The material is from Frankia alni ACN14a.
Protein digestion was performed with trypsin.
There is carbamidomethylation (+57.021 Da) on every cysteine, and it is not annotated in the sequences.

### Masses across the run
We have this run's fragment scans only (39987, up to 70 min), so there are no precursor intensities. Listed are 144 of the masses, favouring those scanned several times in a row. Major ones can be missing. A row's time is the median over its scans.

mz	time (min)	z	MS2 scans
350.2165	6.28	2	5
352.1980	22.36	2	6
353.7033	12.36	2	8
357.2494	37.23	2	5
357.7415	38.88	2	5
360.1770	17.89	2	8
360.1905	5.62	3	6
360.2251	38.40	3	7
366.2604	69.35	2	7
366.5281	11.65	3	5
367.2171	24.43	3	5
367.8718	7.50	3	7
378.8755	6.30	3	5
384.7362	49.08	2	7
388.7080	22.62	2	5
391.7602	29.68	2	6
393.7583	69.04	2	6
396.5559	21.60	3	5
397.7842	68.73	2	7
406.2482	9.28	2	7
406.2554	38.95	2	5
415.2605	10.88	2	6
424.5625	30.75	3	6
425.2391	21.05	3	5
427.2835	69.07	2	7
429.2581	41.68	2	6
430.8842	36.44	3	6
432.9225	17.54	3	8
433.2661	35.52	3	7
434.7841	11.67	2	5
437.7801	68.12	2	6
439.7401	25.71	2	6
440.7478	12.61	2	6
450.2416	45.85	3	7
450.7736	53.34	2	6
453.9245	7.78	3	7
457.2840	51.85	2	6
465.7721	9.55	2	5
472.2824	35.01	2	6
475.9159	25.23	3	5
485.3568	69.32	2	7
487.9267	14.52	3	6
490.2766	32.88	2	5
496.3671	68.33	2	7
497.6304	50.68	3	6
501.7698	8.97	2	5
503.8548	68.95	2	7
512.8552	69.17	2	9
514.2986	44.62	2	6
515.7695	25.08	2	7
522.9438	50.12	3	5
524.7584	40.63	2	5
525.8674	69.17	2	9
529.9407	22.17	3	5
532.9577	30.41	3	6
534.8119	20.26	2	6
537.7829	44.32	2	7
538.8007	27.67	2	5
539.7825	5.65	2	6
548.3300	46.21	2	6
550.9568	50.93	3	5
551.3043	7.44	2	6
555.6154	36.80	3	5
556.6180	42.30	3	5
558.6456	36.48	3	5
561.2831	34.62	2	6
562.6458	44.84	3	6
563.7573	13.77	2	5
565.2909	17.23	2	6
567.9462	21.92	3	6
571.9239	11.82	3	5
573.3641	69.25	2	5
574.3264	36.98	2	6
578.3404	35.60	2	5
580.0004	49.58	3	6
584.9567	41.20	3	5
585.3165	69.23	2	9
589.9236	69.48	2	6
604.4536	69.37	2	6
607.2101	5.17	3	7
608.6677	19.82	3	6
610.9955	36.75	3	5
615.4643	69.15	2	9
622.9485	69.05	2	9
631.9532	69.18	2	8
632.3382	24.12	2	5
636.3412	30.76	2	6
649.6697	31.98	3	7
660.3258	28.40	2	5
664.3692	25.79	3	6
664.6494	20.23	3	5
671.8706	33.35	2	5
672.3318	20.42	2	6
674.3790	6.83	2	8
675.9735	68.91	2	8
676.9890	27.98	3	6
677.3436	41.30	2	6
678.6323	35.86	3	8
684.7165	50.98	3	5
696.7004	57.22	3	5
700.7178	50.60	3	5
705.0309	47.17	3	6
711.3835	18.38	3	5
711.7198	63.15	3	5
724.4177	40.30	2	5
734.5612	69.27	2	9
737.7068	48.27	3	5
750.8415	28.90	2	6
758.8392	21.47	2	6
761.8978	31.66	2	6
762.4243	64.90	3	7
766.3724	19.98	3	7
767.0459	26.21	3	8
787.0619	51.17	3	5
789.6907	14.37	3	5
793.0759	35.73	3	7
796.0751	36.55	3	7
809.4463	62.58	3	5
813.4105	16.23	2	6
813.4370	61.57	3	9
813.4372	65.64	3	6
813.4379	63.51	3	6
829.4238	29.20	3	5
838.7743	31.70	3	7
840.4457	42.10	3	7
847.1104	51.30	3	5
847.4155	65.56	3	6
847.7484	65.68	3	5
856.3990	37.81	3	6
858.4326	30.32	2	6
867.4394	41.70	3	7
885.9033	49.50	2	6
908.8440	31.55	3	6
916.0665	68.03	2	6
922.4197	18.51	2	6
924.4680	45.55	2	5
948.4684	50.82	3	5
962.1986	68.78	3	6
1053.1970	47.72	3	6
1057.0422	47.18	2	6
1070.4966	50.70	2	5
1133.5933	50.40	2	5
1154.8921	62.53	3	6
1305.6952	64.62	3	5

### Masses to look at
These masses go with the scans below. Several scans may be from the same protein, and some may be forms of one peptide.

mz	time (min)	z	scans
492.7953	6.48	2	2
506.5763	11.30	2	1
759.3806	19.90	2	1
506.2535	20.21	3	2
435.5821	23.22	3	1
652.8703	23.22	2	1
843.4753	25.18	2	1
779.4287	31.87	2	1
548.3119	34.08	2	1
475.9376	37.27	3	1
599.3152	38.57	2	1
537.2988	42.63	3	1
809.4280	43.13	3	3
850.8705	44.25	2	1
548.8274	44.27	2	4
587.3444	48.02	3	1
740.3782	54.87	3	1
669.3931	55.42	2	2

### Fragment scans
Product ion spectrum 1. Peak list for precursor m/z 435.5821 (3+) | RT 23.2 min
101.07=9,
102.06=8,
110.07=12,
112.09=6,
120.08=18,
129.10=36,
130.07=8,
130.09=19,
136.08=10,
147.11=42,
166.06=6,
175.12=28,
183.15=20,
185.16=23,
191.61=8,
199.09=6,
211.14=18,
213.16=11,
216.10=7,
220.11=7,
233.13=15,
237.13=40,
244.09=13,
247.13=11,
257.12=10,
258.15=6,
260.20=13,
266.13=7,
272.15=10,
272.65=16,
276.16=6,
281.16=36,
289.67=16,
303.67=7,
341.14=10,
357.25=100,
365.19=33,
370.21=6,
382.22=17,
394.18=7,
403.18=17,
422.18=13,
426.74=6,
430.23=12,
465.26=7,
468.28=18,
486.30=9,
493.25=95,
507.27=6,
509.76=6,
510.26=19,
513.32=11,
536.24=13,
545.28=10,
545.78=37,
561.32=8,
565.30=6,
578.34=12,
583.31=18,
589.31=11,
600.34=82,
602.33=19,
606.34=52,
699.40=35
Fragment annotation: 101.07 is Imm-Q, 102.06 is Imm-E, 110.07 is Imm-H, 129.10 is y1-18, 130.09 is y1-17, 147.11 is y1, 183.15 is PL-28 internal, 185.16 is LV-28 internal, 211.14 is PL internal, 213.16 is LV internal, 216.10 is NE-28 internal, 237.13 is b2, 244.09 is NE internal, 247.13 is b4^2, 257.12 is QQ internal, 260.20 is y2, 266.13 is HQ internal, 303.67 is b5^2, 341.14 is NEP internal, 357.25 is y3, 365.19 is b3, 394.18 is HQQ internal, 465.26 is a4, 468.28 is y4-18, 486.30 is y4, 493.25 is b4, 507.27 is HQQL internal, 578.34 is a5, 583.31 is y5-17, 589.31 is b5-17, 600.34 is y5, 606.34 is b5, 699.40 is y6
Call: VHQQLVNEPLK, almost certain
From: Small ribosomal subunit protein uS9 (rpsI, Q0RRN8)

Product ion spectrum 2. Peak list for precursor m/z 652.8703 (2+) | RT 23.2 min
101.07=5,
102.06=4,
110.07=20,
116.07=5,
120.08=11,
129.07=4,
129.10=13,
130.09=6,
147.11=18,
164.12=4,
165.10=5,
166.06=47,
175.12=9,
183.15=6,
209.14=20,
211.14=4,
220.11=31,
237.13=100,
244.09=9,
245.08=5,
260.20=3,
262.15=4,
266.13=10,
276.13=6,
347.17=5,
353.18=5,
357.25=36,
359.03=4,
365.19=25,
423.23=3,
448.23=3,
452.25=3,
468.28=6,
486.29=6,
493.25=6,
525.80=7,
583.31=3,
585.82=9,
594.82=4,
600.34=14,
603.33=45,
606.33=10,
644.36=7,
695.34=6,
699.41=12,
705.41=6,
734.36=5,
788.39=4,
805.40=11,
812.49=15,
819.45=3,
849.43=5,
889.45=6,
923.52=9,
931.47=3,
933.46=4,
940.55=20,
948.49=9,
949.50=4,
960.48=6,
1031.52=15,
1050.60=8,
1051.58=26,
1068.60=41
The same neutral mass as scan 1, at another charge and at about the same time. The peaks in common include that scan's b3, b4, y1, y2, y3, y4, y5 and y6.
Fragment annotation: 101.07 is Imm-Q, 102.06 is Imm-E, 110.07 is Imm-H, 129.10 is y1-18, 130.09 is y1-17, 147.11 is y1, 183.15 is PL-28 internal, 209.14 is a2, 211.14 is PL internal, 237.13 is b2, 244.09 is NE internal, 260.20 is y2, 266.13 is HQ internal, 357.25 is y3, 365.19 is b3, 468.28 is y4-18, 486.29 is y4, 493.25 is b4, 525.80 is y9-18^2, 583.31 is y5-17, 594.82 is y10-17^2, 600.34 is y5, 603.33 is y10^2, 644.36 is parent-17^2, 699.41 is y6, 705.41 is b6, 812.49 is y7, 819.45 is b7, 923.52 is y8-17, 931.47 is b8-17, 940.55 is y8, 948.49 is b8, 1050.60 is y9-18, 1051.58 is y9-17, 1068.60 is y9
Call: VHQQLVNEPLK, almost certain
From: Small ribosomal subunit protein uS9 (rpsI, Q0RRN8)
Likely co-fragmented peptide: FQAATGQLSNNR, 2+, precursor 653.83. Ions: 175.12 is y1, 347.17 is b3, 889.45 is y8, 960.48 is y9, 1031.52 is y10

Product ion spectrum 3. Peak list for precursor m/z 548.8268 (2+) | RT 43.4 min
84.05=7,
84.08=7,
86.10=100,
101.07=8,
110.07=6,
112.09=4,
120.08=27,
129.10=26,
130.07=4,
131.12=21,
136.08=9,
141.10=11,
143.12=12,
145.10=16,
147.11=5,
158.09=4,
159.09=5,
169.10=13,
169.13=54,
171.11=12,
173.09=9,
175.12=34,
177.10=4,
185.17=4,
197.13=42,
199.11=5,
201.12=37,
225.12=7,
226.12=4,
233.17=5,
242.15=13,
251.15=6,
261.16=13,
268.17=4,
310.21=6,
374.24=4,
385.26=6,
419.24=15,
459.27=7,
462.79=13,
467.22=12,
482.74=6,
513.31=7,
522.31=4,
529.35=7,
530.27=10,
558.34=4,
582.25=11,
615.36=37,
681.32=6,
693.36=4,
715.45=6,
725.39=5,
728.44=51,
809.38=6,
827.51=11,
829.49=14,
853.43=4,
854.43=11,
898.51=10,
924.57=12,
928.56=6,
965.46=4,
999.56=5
Fragment annotation: 86.10 is Imm-L/I, 112.09 is Imm-R-17, 145.10 is a2, 158.09 is y1-17, 173.09 is b2, 175.12 is y1, 242.15 is a3, 268.17 is APV internal, 310.21 is PVL internal, 459.27 is y4, 462.79 is y9^2, 558.34 is y5, 615.36 is y6, 728.44 is y7, 827.51 is y8, 924.57 is y9
Call: TAPVLGVNLGR, almost certain
From: NAD kinase (nadK, Q0RK76)

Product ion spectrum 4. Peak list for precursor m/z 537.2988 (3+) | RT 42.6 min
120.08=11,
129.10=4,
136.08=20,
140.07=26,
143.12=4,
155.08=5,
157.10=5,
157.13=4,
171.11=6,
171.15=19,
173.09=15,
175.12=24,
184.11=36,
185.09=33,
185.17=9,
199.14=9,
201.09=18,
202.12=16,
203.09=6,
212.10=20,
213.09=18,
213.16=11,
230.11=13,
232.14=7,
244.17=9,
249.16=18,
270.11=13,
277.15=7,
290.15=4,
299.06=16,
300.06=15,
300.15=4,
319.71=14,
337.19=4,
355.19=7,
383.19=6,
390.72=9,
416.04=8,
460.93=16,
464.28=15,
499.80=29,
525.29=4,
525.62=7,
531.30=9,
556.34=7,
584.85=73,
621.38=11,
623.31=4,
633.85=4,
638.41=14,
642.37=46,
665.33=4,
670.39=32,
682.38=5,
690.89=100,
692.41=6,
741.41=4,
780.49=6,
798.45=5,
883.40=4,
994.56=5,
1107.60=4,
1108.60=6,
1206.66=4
Fragment annotation: 120.08 is Imm-F, 143.12 is GL-28 internal, 171.11 is GL internal, 175.12 is y1, 202.12 is a2, 212.10 is b2-18, 213.09 is b2-17, 230.11 is b2, 270.11 is PDG internal, 290.15 is AFA internal, 319.71 is y5^2, 337.19 is AAPP internal, 383.19 is PDGL internal, 460.93 is y13^3, 464.28 is y8^2, 499.80 is y9^2, 531.30 is parent-18^3, 556.34 is y10^2, 584.85 is y11^2, 621.38 is y5-17, 633.85 is y12-17^2, 638.41 is y5, 642.37 is y12^2, 665.33 is b7-18, 682.38 is y13-17^2, 690.89 is y13^2, 741.41 is y14^2, 780.49 is y7
Call: QTPDGLAFAAPPLRR, almost certain
From: Epimerase, PhzF homolog (FRAAL2403, Q0RN41)

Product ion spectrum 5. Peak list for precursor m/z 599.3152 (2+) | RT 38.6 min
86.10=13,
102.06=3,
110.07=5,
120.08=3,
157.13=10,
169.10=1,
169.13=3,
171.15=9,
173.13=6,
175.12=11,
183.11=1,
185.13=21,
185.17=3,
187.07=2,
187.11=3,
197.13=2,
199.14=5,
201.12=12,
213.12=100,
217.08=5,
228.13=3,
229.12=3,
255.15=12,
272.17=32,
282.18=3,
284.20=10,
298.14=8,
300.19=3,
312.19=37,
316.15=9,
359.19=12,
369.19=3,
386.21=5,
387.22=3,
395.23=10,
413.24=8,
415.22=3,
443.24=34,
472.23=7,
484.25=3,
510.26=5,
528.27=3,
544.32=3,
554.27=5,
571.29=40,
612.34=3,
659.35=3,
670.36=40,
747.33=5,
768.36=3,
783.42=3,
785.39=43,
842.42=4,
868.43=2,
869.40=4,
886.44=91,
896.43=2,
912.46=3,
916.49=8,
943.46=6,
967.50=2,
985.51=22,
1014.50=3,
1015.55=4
Fragment annotation: 171.15 is VV-28 internal, 173.13 is VT-28 internal, 175.12 is y1, 183.11 is VT-18 internal, 185.13 is a2, 199.14 is VV internal, 201.12 is VT internal, 213.12 is b2, 217.08 is TD internal, 228.13 is VQ internal, 255.15 is y2-17, 272.17 is y2, 282.18 is VVT-18 internal, 284.20 is a3, 298.14 is VTD-18 internal, 300.19 is VVT internal, 312.19 is b3, 316.15 is VTD internal, 369.19 is y3-17, 386.21 is y3, 395.23 is b4-18, 413.24 is b4, 415.22 is VVTD internal, 443.24 is y4, 484.25 is y9-18^2, 510.26 is b5-18, 528.27 is b5, 554.27 is y5-17, 571.29 is y5, 670.36 is y6, 768.36 is y7-17, 785.39 is y7, 868.43 is y8-18, 886.44 is y8, 967.50 is y9-18, 985.51 is y9
Call: (+42.01)-AVVTDVQGNPR, almost certain
From: Small ribosomal subunit protein uS9 (rpsI, Q0RRN8)

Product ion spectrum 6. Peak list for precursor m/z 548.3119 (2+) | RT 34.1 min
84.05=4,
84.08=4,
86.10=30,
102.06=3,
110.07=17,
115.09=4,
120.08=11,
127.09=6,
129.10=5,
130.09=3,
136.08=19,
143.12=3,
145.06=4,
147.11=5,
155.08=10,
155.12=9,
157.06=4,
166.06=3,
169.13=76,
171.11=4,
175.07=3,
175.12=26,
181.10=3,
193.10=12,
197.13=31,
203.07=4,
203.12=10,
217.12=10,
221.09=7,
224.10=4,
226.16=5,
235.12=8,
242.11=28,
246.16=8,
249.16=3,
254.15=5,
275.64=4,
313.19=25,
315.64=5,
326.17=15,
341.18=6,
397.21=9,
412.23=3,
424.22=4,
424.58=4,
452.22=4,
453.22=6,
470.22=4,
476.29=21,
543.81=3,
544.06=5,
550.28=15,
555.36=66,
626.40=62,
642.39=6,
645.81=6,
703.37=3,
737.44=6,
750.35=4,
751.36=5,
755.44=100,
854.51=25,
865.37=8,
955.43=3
Fragment annotation: 84.05 is Imm-E-18, 86.10 is Imm-L/I, 102.06 is Imm-E, 127.09 is GP-28 internal, 143.12 is VA-28 internal, 145.06 is b2, 155.08 is GP internal, 169.13 is PV-28 internal, 171.11 is VA internal, 175.12 is y1, 197.13 is PV internal, 224.10 is b3-18, 242.11 is b3, 246.16 is y2, 254.15 is GPV internal, 313.19 is a4, 326.17 is PVE internal, 341.18 is b4, 397.21 is PVEA internal, 452.22 is b5-18, 470.22 is b5, 476.29 is y9^2, 555.36 is y5, 626.40 is y6, 737.44 is y7-18, 755.44 is y7, 854.51 is y8
Call: SGPVEAPLVAR, almost certain
From: Epimerase, PhzF homolog (FRAAL2403, Q0RN41)

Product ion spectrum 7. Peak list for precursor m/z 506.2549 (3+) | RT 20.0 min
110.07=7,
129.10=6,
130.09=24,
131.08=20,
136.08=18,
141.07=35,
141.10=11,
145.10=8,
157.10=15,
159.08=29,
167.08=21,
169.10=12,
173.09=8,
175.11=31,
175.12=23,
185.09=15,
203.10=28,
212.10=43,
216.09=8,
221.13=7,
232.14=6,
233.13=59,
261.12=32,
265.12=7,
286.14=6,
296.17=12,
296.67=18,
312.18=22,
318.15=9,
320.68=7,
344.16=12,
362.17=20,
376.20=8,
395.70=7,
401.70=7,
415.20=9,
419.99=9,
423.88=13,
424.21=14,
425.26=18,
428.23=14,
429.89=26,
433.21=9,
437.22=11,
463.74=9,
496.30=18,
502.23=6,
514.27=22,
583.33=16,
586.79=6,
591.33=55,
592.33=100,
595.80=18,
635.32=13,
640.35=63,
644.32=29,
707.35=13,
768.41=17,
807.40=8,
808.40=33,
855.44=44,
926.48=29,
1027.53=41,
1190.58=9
Fragment annotation: 110.07 is Imm-H, 131.08 is a2, 136.08 is Imm-Y, 141.07 is b2-18, 141.10 is AP-28 internal, 145.10 is TA-28 internal, 159.08 is b2, 169.10 is AP internal, 173.09 is TA internal, 175.12 is y1, 212.10 is b3-18, 233.13 is PY-28 internal, 261.12 is PY internal, 265.12 is YT internal, 312.18 is y2, 320.68 is y6^2, 344.16 is PYT-18 internal, 362.17 is PYT internal, 376.20 is y7-17^2, 425.26 is y3, 428.23 is y8^2, 429.89 is y12^3, 433.21 is APYT internal, 463.74 is y9^2, 496.30 is y4, 514.27 is y10^2, 583.33 is y5, 586.79 is y11-18^2, 595.80 is y11^2, 635.32 is y12-18^2, 640.35 is y6, 644.32 is y12^2, 768.41 is y7, 855.44 is y8, 926.48 is y9, 1027.53 is y10
Call: ASAPYTASQGSALHR, almost certain
From: Epimerase, PhzF homolog (FRAAL2403, Q0RN41)

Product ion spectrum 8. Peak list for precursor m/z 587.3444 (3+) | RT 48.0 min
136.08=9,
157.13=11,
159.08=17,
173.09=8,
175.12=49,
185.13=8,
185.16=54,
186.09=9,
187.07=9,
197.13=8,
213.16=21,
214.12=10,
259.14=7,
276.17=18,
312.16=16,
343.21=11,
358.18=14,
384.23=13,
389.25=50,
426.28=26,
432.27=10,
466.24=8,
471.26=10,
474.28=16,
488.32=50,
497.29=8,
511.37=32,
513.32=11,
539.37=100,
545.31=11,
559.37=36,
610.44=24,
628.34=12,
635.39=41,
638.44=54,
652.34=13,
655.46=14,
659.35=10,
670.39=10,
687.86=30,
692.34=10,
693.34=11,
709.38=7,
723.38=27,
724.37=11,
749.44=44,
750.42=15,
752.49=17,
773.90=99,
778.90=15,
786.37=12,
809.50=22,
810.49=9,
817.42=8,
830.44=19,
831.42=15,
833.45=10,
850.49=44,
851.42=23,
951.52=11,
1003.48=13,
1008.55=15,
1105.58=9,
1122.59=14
Fragment annotation: 159.08 is GT internal, 175.12 is y1, 185.16 is VL-28 internal, 213.16 is VL internal, 214.12 is VN internal, 259.14 is y2-17, 276.17 is y2, 384.23 is GIVN internal, 389.25 is y3, 426.28 is b4, 488.32 is y4, 497.29 is b10-18^2, 511.37 is a5, 539.37 is b5, 610.44 is a6, 628.34 is b12-17^2, 635.39 is y5, 638.44 is b6, 749.44 is y6, 809.50 is b8, 833.45 is y7-17, 850.49 is y7, 951.52 is y8, 1008.55 is y9, 1105.58 is y10-17, 1122.59 is y10
Call: RVLGIVNGTTNFVLTR, almost certain
From: Homoserine dehydrogenase (hom, Q0RD95)

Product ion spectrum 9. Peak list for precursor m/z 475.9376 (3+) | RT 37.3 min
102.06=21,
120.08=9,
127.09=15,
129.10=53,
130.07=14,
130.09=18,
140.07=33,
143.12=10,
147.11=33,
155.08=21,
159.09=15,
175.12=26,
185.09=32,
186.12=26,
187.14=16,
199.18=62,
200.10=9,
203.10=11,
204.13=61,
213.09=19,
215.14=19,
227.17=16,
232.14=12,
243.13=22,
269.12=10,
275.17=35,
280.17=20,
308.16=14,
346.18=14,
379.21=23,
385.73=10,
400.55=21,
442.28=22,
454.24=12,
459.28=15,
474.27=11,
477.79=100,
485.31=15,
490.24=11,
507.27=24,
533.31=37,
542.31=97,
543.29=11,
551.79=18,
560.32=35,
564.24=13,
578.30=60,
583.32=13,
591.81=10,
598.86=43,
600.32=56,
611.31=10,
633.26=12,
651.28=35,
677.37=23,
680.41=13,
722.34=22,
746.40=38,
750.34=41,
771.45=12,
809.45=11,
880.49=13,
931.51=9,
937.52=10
Fragment annotation: 159.09 is Imm-W, 175.12 is y1, 199.18 is a2, 227.17 is b2, 232.14 is y2, 269.12 is PGN internal, 346.18 is y3, 400.55 is y11^3, 454.24 is PGNGK internal, 543.29 is y5-17, 551.79 is y10^2, 560.32 is y5, 591.81 is y11-17^2, 600.32 is y11^2, 680.41 is b7, 746.40 is y6, 931.51 is y8
Call: LLPGNGKWTLNGR, almost certain
From: Small ribosomal subunit protein uS9 (rpsI, Q0RRN8)

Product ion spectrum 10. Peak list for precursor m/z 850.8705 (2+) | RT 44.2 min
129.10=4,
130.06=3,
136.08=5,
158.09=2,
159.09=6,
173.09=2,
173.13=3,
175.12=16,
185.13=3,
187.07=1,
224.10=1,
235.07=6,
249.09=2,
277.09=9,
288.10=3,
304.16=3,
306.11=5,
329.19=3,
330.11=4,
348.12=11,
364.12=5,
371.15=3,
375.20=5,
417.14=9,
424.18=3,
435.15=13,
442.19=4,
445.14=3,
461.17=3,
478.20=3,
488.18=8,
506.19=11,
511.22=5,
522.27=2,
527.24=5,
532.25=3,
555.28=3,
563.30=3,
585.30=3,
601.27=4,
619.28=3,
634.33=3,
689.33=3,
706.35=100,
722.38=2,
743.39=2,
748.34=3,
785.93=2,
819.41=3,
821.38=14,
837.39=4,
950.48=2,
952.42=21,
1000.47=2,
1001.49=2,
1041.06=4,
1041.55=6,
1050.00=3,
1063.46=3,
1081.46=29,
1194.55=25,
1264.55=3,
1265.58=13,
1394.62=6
Fragment annotation: no ion series assigned
Call: unassigned

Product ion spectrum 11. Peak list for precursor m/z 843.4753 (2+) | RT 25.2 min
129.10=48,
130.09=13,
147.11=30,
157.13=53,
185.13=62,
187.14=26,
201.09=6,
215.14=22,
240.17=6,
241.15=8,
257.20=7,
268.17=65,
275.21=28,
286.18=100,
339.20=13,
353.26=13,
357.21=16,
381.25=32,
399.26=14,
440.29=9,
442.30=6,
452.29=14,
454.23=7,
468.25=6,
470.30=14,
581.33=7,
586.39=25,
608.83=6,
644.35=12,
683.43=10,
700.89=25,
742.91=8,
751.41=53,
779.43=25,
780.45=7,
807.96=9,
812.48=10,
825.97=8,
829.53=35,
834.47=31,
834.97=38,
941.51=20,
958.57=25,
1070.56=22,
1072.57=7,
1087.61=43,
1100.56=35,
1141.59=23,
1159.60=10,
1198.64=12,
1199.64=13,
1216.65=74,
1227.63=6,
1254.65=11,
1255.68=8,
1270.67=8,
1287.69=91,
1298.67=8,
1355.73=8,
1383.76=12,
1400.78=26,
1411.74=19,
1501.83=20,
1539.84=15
Fragment annotation: 129.10 is y1-18, 130.09 is y1-17, 147.11 is y1, 157.13 is a2, 185.13 is b2, 187.14 is LT-28 internal, 201.09 is AE internal, 215.14 is LT internal, 257.20 is y2-18, 268.17 is b3-18, 275.21 is y2, 286.18 is b3, 381.25 is b4-18, 399.26 is b4, 440.29 is PTLK internal, 442.30 is a5, 452.29 is b5-18, 470.30 is b5, 581.33 is b6-18, 586.39 is y5, 608.83 is y10^2, 644.35 is y11^2, 700.89 is y12^2, 742.91 is y13-17^2, 751.41 is y13^2, 807.96 is y14^2, 829.53 is y7, 834.47 is parent-18^2, 834.97 is parent-17^2, 958.57 is y8, 1072.57 is a10, 1087.61 is y9, 1100.56 is b10, 1198.64 is y10-18, 1199.64 is y10-18 iso1, 1216.65 is y10, 1270.67 is y11-17, 1287.69 is y11, 1298.67 is b12, 1383.76 is y12-17, 1400.78 is y12, 1411.74 is b13, 1501.83 is y13, 1539.84 is b14
Call: ALTLAEEESRPTLKK, almost certain
From: Small ribosomal subunit protein uS9 (rpsI, Q0RRN8)

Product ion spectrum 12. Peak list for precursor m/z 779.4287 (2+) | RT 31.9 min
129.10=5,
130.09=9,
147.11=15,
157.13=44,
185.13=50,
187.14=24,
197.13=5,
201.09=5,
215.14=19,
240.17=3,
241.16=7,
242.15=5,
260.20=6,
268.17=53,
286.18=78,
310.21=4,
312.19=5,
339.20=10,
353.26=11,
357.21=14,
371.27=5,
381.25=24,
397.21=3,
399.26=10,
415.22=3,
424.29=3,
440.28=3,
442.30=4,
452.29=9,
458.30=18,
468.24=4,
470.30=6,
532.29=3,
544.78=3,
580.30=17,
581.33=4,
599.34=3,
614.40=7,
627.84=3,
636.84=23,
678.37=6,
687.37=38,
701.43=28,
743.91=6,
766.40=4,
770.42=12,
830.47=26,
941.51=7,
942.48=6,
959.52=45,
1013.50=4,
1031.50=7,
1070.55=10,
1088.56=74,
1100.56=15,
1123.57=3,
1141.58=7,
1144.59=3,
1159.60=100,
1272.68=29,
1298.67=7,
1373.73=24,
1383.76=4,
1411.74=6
Against scan 11, the neutral mass is about 128.09 Da lighter. Shared peaks include that scan's b2, b3, b4, b5, b10, b12, b13 and y1. Moved by the same mass: that scan's y5 to 458.30 (y4 here), y7 to 701.43 (y6 here), y8 to 830.47 (y7 here), y9 to 959.52 (y8 here), y10 to 1088.56 (y9 here).
Fragment annotation: 129.10 is y1-18, 130.09 is y1-17, 147.11 is y1, 157.13 is a2, 185.13 is b2, 187.14 is LT-28 internal, 197.13 is LT-18 internal, 201.09 is AE internal, 215.14 is LT internal, 260.20 is y2, 268.17 is b3-18, 286.18 is b3, 312.19 is PTL internal, 371.27 is a4, 381.25 is b4-18, 399.26 is b4, 415.22 is TLAE internal, 440.28 is y4-18, 442.30 is a5, 452.29 is b5-18, 458.30 is y4, 470.30 is b5, 544.78 is y9^2, 580.30 is y10^2, 581.33 is b6-18, 599.34 is b6, 614.40 is y5, 627.84 is y11-18^2, 636.84 is y11^2, 678.37 is y12-18^2, 687.37 is y12^2, 701.43 is y6, 743.91 is y13^2, 770.42 is parent-18^2, 830.47 is y7, 941.51 is y8-18, 959.52 is y8, 1070.55 is y9-18, 1088.56 is y9, 1100.56 is b10, 1141.58 is y10-18, 1159.60 is y10, 1272.68 is y11, 1298.67 is b12, 1373.73 is y12, 1411.74 is b13
Call: ALTLAEEESRPTLK, almost certain
From: Small ribosomal subunit protein uS9 (rpsI, Q0RRN8)

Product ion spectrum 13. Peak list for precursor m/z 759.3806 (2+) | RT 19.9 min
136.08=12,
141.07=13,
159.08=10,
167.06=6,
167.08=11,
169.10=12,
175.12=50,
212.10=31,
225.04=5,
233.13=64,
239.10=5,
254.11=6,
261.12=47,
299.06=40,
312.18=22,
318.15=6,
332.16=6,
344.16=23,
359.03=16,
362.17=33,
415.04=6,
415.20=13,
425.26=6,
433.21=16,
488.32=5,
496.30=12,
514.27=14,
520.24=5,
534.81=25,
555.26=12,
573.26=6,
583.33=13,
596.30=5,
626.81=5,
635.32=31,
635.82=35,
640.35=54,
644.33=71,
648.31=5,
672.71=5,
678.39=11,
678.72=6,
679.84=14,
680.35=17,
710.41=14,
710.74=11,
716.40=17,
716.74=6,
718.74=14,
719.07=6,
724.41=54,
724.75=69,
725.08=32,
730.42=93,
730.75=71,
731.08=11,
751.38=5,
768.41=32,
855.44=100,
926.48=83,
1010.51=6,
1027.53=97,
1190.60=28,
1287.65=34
Fragment annotation: 136.08 is Imm-Y, 141.07 is b2-18, 159.08 is b2, 169.10 is AP internal, 175.12 is y1, 212.10 is b3-18, 233.13 is PY-28 internal, 261.12 is PY internal, 312.18 is y2, 332.16 is APY internal, 344.16 is PYT-18 internal, 362.17 is PYT internal, 425.26 is y3, 433.21 is APYT internal, 496.30 is y4, 514.27 is y10^2, 520.24 is PYTAS internal, 573.26 is b6-18, 583.33 is y5, 635.32 is y12-18^2, 635.82 is y12-18^2 iso1, 640.35 is y6, 644.33 is y12^2, 679.84 is y13^2, 680.35 is y13^2 iso1, 751.38 is y7-17, 768.41 is y7, 855.44 is y8, 926.48 is y9, 1027.53 is y10, 1190.60 is y11, 1287.65 is y12
Call: ASAPYTASQGSALHR isolated at M+1, almost certain
From: Epimerase, PhzF homolog (FRAAL2403, Q0RN41)

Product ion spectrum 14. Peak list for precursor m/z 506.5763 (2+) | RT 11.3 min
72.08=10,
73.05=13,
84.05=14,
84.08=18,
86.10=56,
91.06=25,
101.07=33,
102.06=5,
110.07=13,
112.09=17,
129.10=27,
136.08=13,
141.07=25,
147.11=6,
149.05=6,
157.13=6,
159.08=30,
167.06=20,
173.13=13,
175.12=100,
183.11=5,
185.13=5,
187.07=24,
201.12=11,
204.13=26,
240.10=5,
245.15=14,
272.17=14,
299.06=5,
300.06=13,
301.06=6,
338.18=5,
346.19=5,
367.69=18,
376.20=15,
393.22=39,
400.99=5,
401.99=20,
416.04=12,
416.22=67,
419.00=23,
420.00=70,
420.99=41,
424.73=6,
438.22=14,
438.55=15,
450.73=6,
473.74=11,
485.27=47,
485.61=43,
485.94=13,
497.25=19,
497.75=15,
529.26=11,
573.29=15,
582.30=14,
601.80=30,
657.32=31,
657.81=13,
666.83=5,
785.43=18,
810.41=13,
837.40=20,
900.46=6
Fragment annotation: no ion series assigned
Call: unassigned

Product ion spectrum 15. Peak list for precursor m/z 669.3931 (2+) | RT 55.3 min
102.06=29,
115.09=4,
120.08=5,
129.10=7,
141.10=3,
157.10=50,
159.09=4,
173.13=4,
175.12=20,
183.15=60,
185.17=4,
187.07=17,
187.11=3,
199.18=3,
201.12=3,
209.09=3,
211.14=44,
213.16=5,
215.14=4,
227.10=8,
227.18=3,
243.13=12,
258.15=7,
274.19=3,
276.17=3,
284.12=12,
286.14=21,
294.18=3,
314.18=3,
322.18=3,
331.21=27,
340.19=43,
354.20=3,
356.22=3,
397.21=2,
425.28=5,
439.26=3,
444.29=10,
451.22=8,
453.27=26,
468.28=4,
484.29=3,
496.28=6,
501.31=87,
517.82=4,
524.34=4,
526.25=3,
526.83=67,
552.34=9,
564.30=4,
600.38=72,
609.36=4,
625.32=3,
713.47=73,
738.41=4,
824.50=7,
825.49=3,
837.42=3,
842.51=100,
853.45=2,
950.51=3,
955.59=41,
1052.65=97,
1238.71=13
Fragment annotation: 102.06 is Imm-E, 129.10 is a2, 157.10 is b2, 175.12 is y1, 183.15 is PL-28 internal, 185.17 is LV-28 internal, 187.07 is GE internal, 209.09 is EP-18 internal, 211.14 is PL internal, 213.16 is LV internal, 215.14 is LE-28 internal, 227.10 is EP internal, 243.13 is LE internal, 258.15 is a3, 274.19 is y2, 284.12 is GEP internal, 286.14 is b3, 314.18 is y3-17, 322.18 is EPL-18 internal, 331.21 is y3, 340.19 is EPL internal, 356.22 is LEL internal, 397.21 is GEPL internal, 444.29 is y4, 453.27 is PLEL internal, 468.28 is a5, 484.29 is y5-17, 496.28 is b5, 501.31 is y5, 517.82 is y10-18^2, 526.83 is y10^2, 552.34 is PLELV internal, 600.38 is y6, 609.36 is PLELVG internal, 625.32 is b6, 713.47 is y7, 738.41 is b7, 824.50 is y8-18, 825.49 is y8-17, 842.51 is y8, 955.59 is y9, 1052.65 is y10, 1238.71 is y12
Call: VGEPLELVGIGVR, almost certain
From: Homoserine dehydrogenase (hom, Q0RD95)

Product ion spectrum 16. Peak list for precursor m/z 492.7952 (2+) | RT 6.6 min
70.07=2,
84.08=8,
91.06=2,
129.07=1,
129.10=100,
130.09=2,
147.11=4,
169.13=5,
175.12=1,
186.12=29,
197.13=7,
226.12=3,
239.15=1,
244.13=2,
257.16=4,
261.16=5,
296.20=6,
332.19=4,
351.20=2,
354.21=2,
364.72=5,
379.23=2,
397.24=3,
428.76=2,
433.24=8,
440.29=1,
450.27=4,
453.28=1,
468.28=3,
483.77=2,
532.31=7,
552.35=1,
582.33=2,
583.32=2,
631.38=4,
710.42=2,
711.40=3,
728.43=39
Fragment annotation: 70.07 is Imm-P, 84.08 is Imm-K-17, 129.07 is b2, 129.10 is y1-18, 130.09 is y1-17, 147.11 is y1, 239.15 is b3-18, 244.13 is y2-17, 257.16 is b3, 261.16 is y2, 296.20 is PVV internal, 332.19 is y3, 354.21 is b4, 364.72 is y7^2, 397.24 is PVVT internal, 428.76 is y8^2, 433.24 is y4, 453.28 is b5, 468.28 is PVVTA internal, 532.31 is y5, 552.35 is b6, 582.33 is PVVTAN internal, 631.38 is y6, 710.42 is y7-18, 711.40 is y7-17, 728.43 is y7
Call: AGKPVVTANK, almost certain
From: Homoserine dehydrogenase (hom, Q0RD95)

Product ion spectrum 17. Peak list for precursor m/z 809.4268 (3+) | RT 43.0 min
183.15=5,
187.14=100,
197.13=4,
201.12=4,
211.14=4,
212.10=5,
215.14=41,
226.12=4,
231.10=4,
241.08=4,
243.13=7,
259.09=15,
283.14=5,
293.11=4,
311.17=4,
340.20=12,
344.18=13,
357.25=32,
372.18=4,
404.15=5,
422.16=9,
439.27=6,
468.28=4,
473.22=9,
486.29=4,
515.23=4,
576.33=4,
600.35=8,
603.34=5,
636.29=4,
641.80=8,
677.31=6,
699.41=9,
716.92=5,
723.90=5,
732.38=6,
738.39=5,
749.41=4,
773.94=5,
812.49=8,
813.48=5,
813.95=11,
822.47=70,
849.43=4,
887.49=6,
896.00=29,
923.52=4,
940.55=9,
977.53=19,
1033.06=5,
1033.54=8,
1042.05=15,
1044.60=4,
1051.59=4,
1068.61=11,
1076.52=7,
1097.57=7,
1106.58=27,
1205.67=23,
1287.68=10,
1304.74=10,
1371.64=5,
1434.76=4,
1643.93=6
Against scan 2, this peptide measures about 1121.53 Da heavier. Shared peaks include scan 2's y3, y4, y6, y7, y8, y9 and y10^2.
Fragment annotation: 183.15 is PL-28 internal, 187.14 is a2, 197.13 is b2-18, 211.14 is PL internal, 212.10 is PN internal, 215.14 is b2, 231.10 is EE-28 internal, 241.08 is EE-18 internal, 243.13 is LE internal, 259.09 is EE internal, 293.11 is EY internal, 340.20 is PNK internal, 344.18 is b3, 357.25 is y3, 372.18 is LEE internal, 404.15 is EEY-18 internal, 422.16 is EEY internal, 439.27 is PNKV internal, 468.28 is y4-18, 473.22 is b4, 486.29 is y4, 576.33 is PNKVH internal, 603.34 is y10^2, 636.29 is b5, 699.41 is y6, 716.92 is y12^2, 773.94 is y13^2, 812.49 is y7, 813.95 is y14-17^2, 822.47 is y14^2, 887.49 is y15-17^2, 896.00 is y15^2, 923.52 is y8-17, 940.55 is y8, 977.53 is y16^2, 1033.06 is y17-18^2, 1033.54 is y17-17^2, 1042.05 is y17^2, 1051.59 is y9-17, 1068.61 is y9, 1097.57 is y18-18^2, 1106.58 is y18^2, 1205.67 is y10, 1304.74 is y11, 1643.93 is y14
Call: TLEEYFPNKVHQQLVNEPLK, almost certain
From: Small ribosomal subunit protein uS9 (rpsI, Q0RRN8)

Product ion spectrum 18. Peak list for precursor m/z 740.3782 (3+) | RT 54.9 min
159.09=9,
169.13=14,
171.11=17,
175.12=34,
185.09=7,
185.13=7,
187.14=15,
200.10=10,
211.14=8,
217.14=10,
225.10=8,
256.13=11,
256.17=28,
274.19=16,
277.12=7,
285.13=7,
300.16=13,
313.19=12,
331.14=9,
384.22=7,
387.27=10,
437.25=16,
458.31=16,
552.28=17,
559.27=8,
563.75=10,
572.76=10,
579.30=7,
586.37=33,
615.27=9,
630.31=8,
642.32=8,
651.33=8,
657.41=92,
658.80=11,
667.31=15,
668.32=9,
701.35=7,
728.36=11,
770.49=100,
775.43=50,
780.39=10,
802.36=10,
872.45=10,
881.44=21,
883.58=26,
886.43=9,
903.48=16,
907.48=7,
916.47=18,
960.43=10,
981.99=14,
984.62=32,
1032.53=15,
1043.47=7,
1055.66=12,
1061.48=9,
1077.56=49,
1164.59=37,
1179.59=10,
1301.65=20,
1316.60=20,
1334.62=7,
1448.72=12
Fragment annotation: 175.12 is y1, 256.17 is b3, 313.19 is AQL internal, 331.14 is MAQ internal, 384.22 is AQLA internal, 437.25 is y3, 552.28 is y4, 642.32 is y11-18^2, 651.33 is y11^2, 667.31 is y5, 780.39 is y6, 872.45 is y15-17^2, 881.44 is y7, 916.47 is y16^2, 981.99 is y17^2, 1077.56 is y9, 1164.59 is y10, 1301.65 is y11, 1448.72 is y12
Call: AAIMAQLAFHSPVTIDDVYR isolated at M+1, highly likely
From: Homoserine dehydrogenase (hom, Q0RD95)

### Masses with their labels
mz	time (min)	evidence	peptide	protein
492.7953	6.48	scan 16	AGKPVVTANK	hom
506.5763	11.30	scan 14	unlabelled	-
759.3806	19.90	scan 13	ASAPYTASQGSALHR isolated at M+1	Epimerase, PhzF homolog (Q0RN41)
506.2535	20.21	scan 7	ASAPYTASQGSALHR	Epimerase, PhzF homolog (Q0RN41)
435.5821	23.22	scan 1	VHQQLVNEPLK	rpsI
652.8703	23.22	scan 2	VHQQLVNEPLK	rpsI
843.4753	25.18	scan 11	ALTLAEEESRPTLKK	rpsI
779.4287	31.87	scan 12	ALTLAEEESRPTLK	rpsI
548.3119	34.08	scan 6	SGPVEAPLVAR	Epimerase, PhzF homolog (Q0RN41)
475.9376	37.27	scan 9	LLPGNGKWTLNGR	rpsI
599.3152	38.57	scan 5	(+42.01)-AVVTDVQGNPR	rpsI
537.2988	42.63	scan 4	QTPDGLAFAAPPLRR	Epimerase, PhzF homolog (Q0RN41)
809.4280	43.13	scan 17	TLEEYFPNKVHQQLVNEPLK	rpsI
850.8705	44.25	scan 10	unlabelled	-
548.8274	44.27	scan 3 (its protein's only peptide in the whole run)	TAPVLGVNLGR	nadK (rests on one peptide)
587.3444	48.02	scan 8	RVLGIVNGTTNFVLTR	hom
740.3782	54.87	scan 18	AAIMAQLAFHSPVTIDDVYR isolated at M+1	hom
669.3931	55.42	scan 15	VGEPLELVGIGVR	hom

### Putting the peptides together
- Scans 1, 2, 5, 9, 11, 12 and 17: 6 peptides of Small ribosomal subunit protein uS9 (rpsI, Q0RRN8). These scans cover residues 2-12, 26-58 and 91-105 of its 135 residues.
- Scans 4, 6, 7 and 13: 3 peptides of Epimerase, PhzF homolog (FRAAL2403, Q0RN41). These scans cover residues 102-127 and 223-237 of its 267 residues.
- Scans 8, 15, 16 and 18: 4 peptides of Homoserine dehydrogenase (hom, Q0RD95). These scans cover residues 30-42, 93-102, 150-165 and 203-222 of its 427 residues.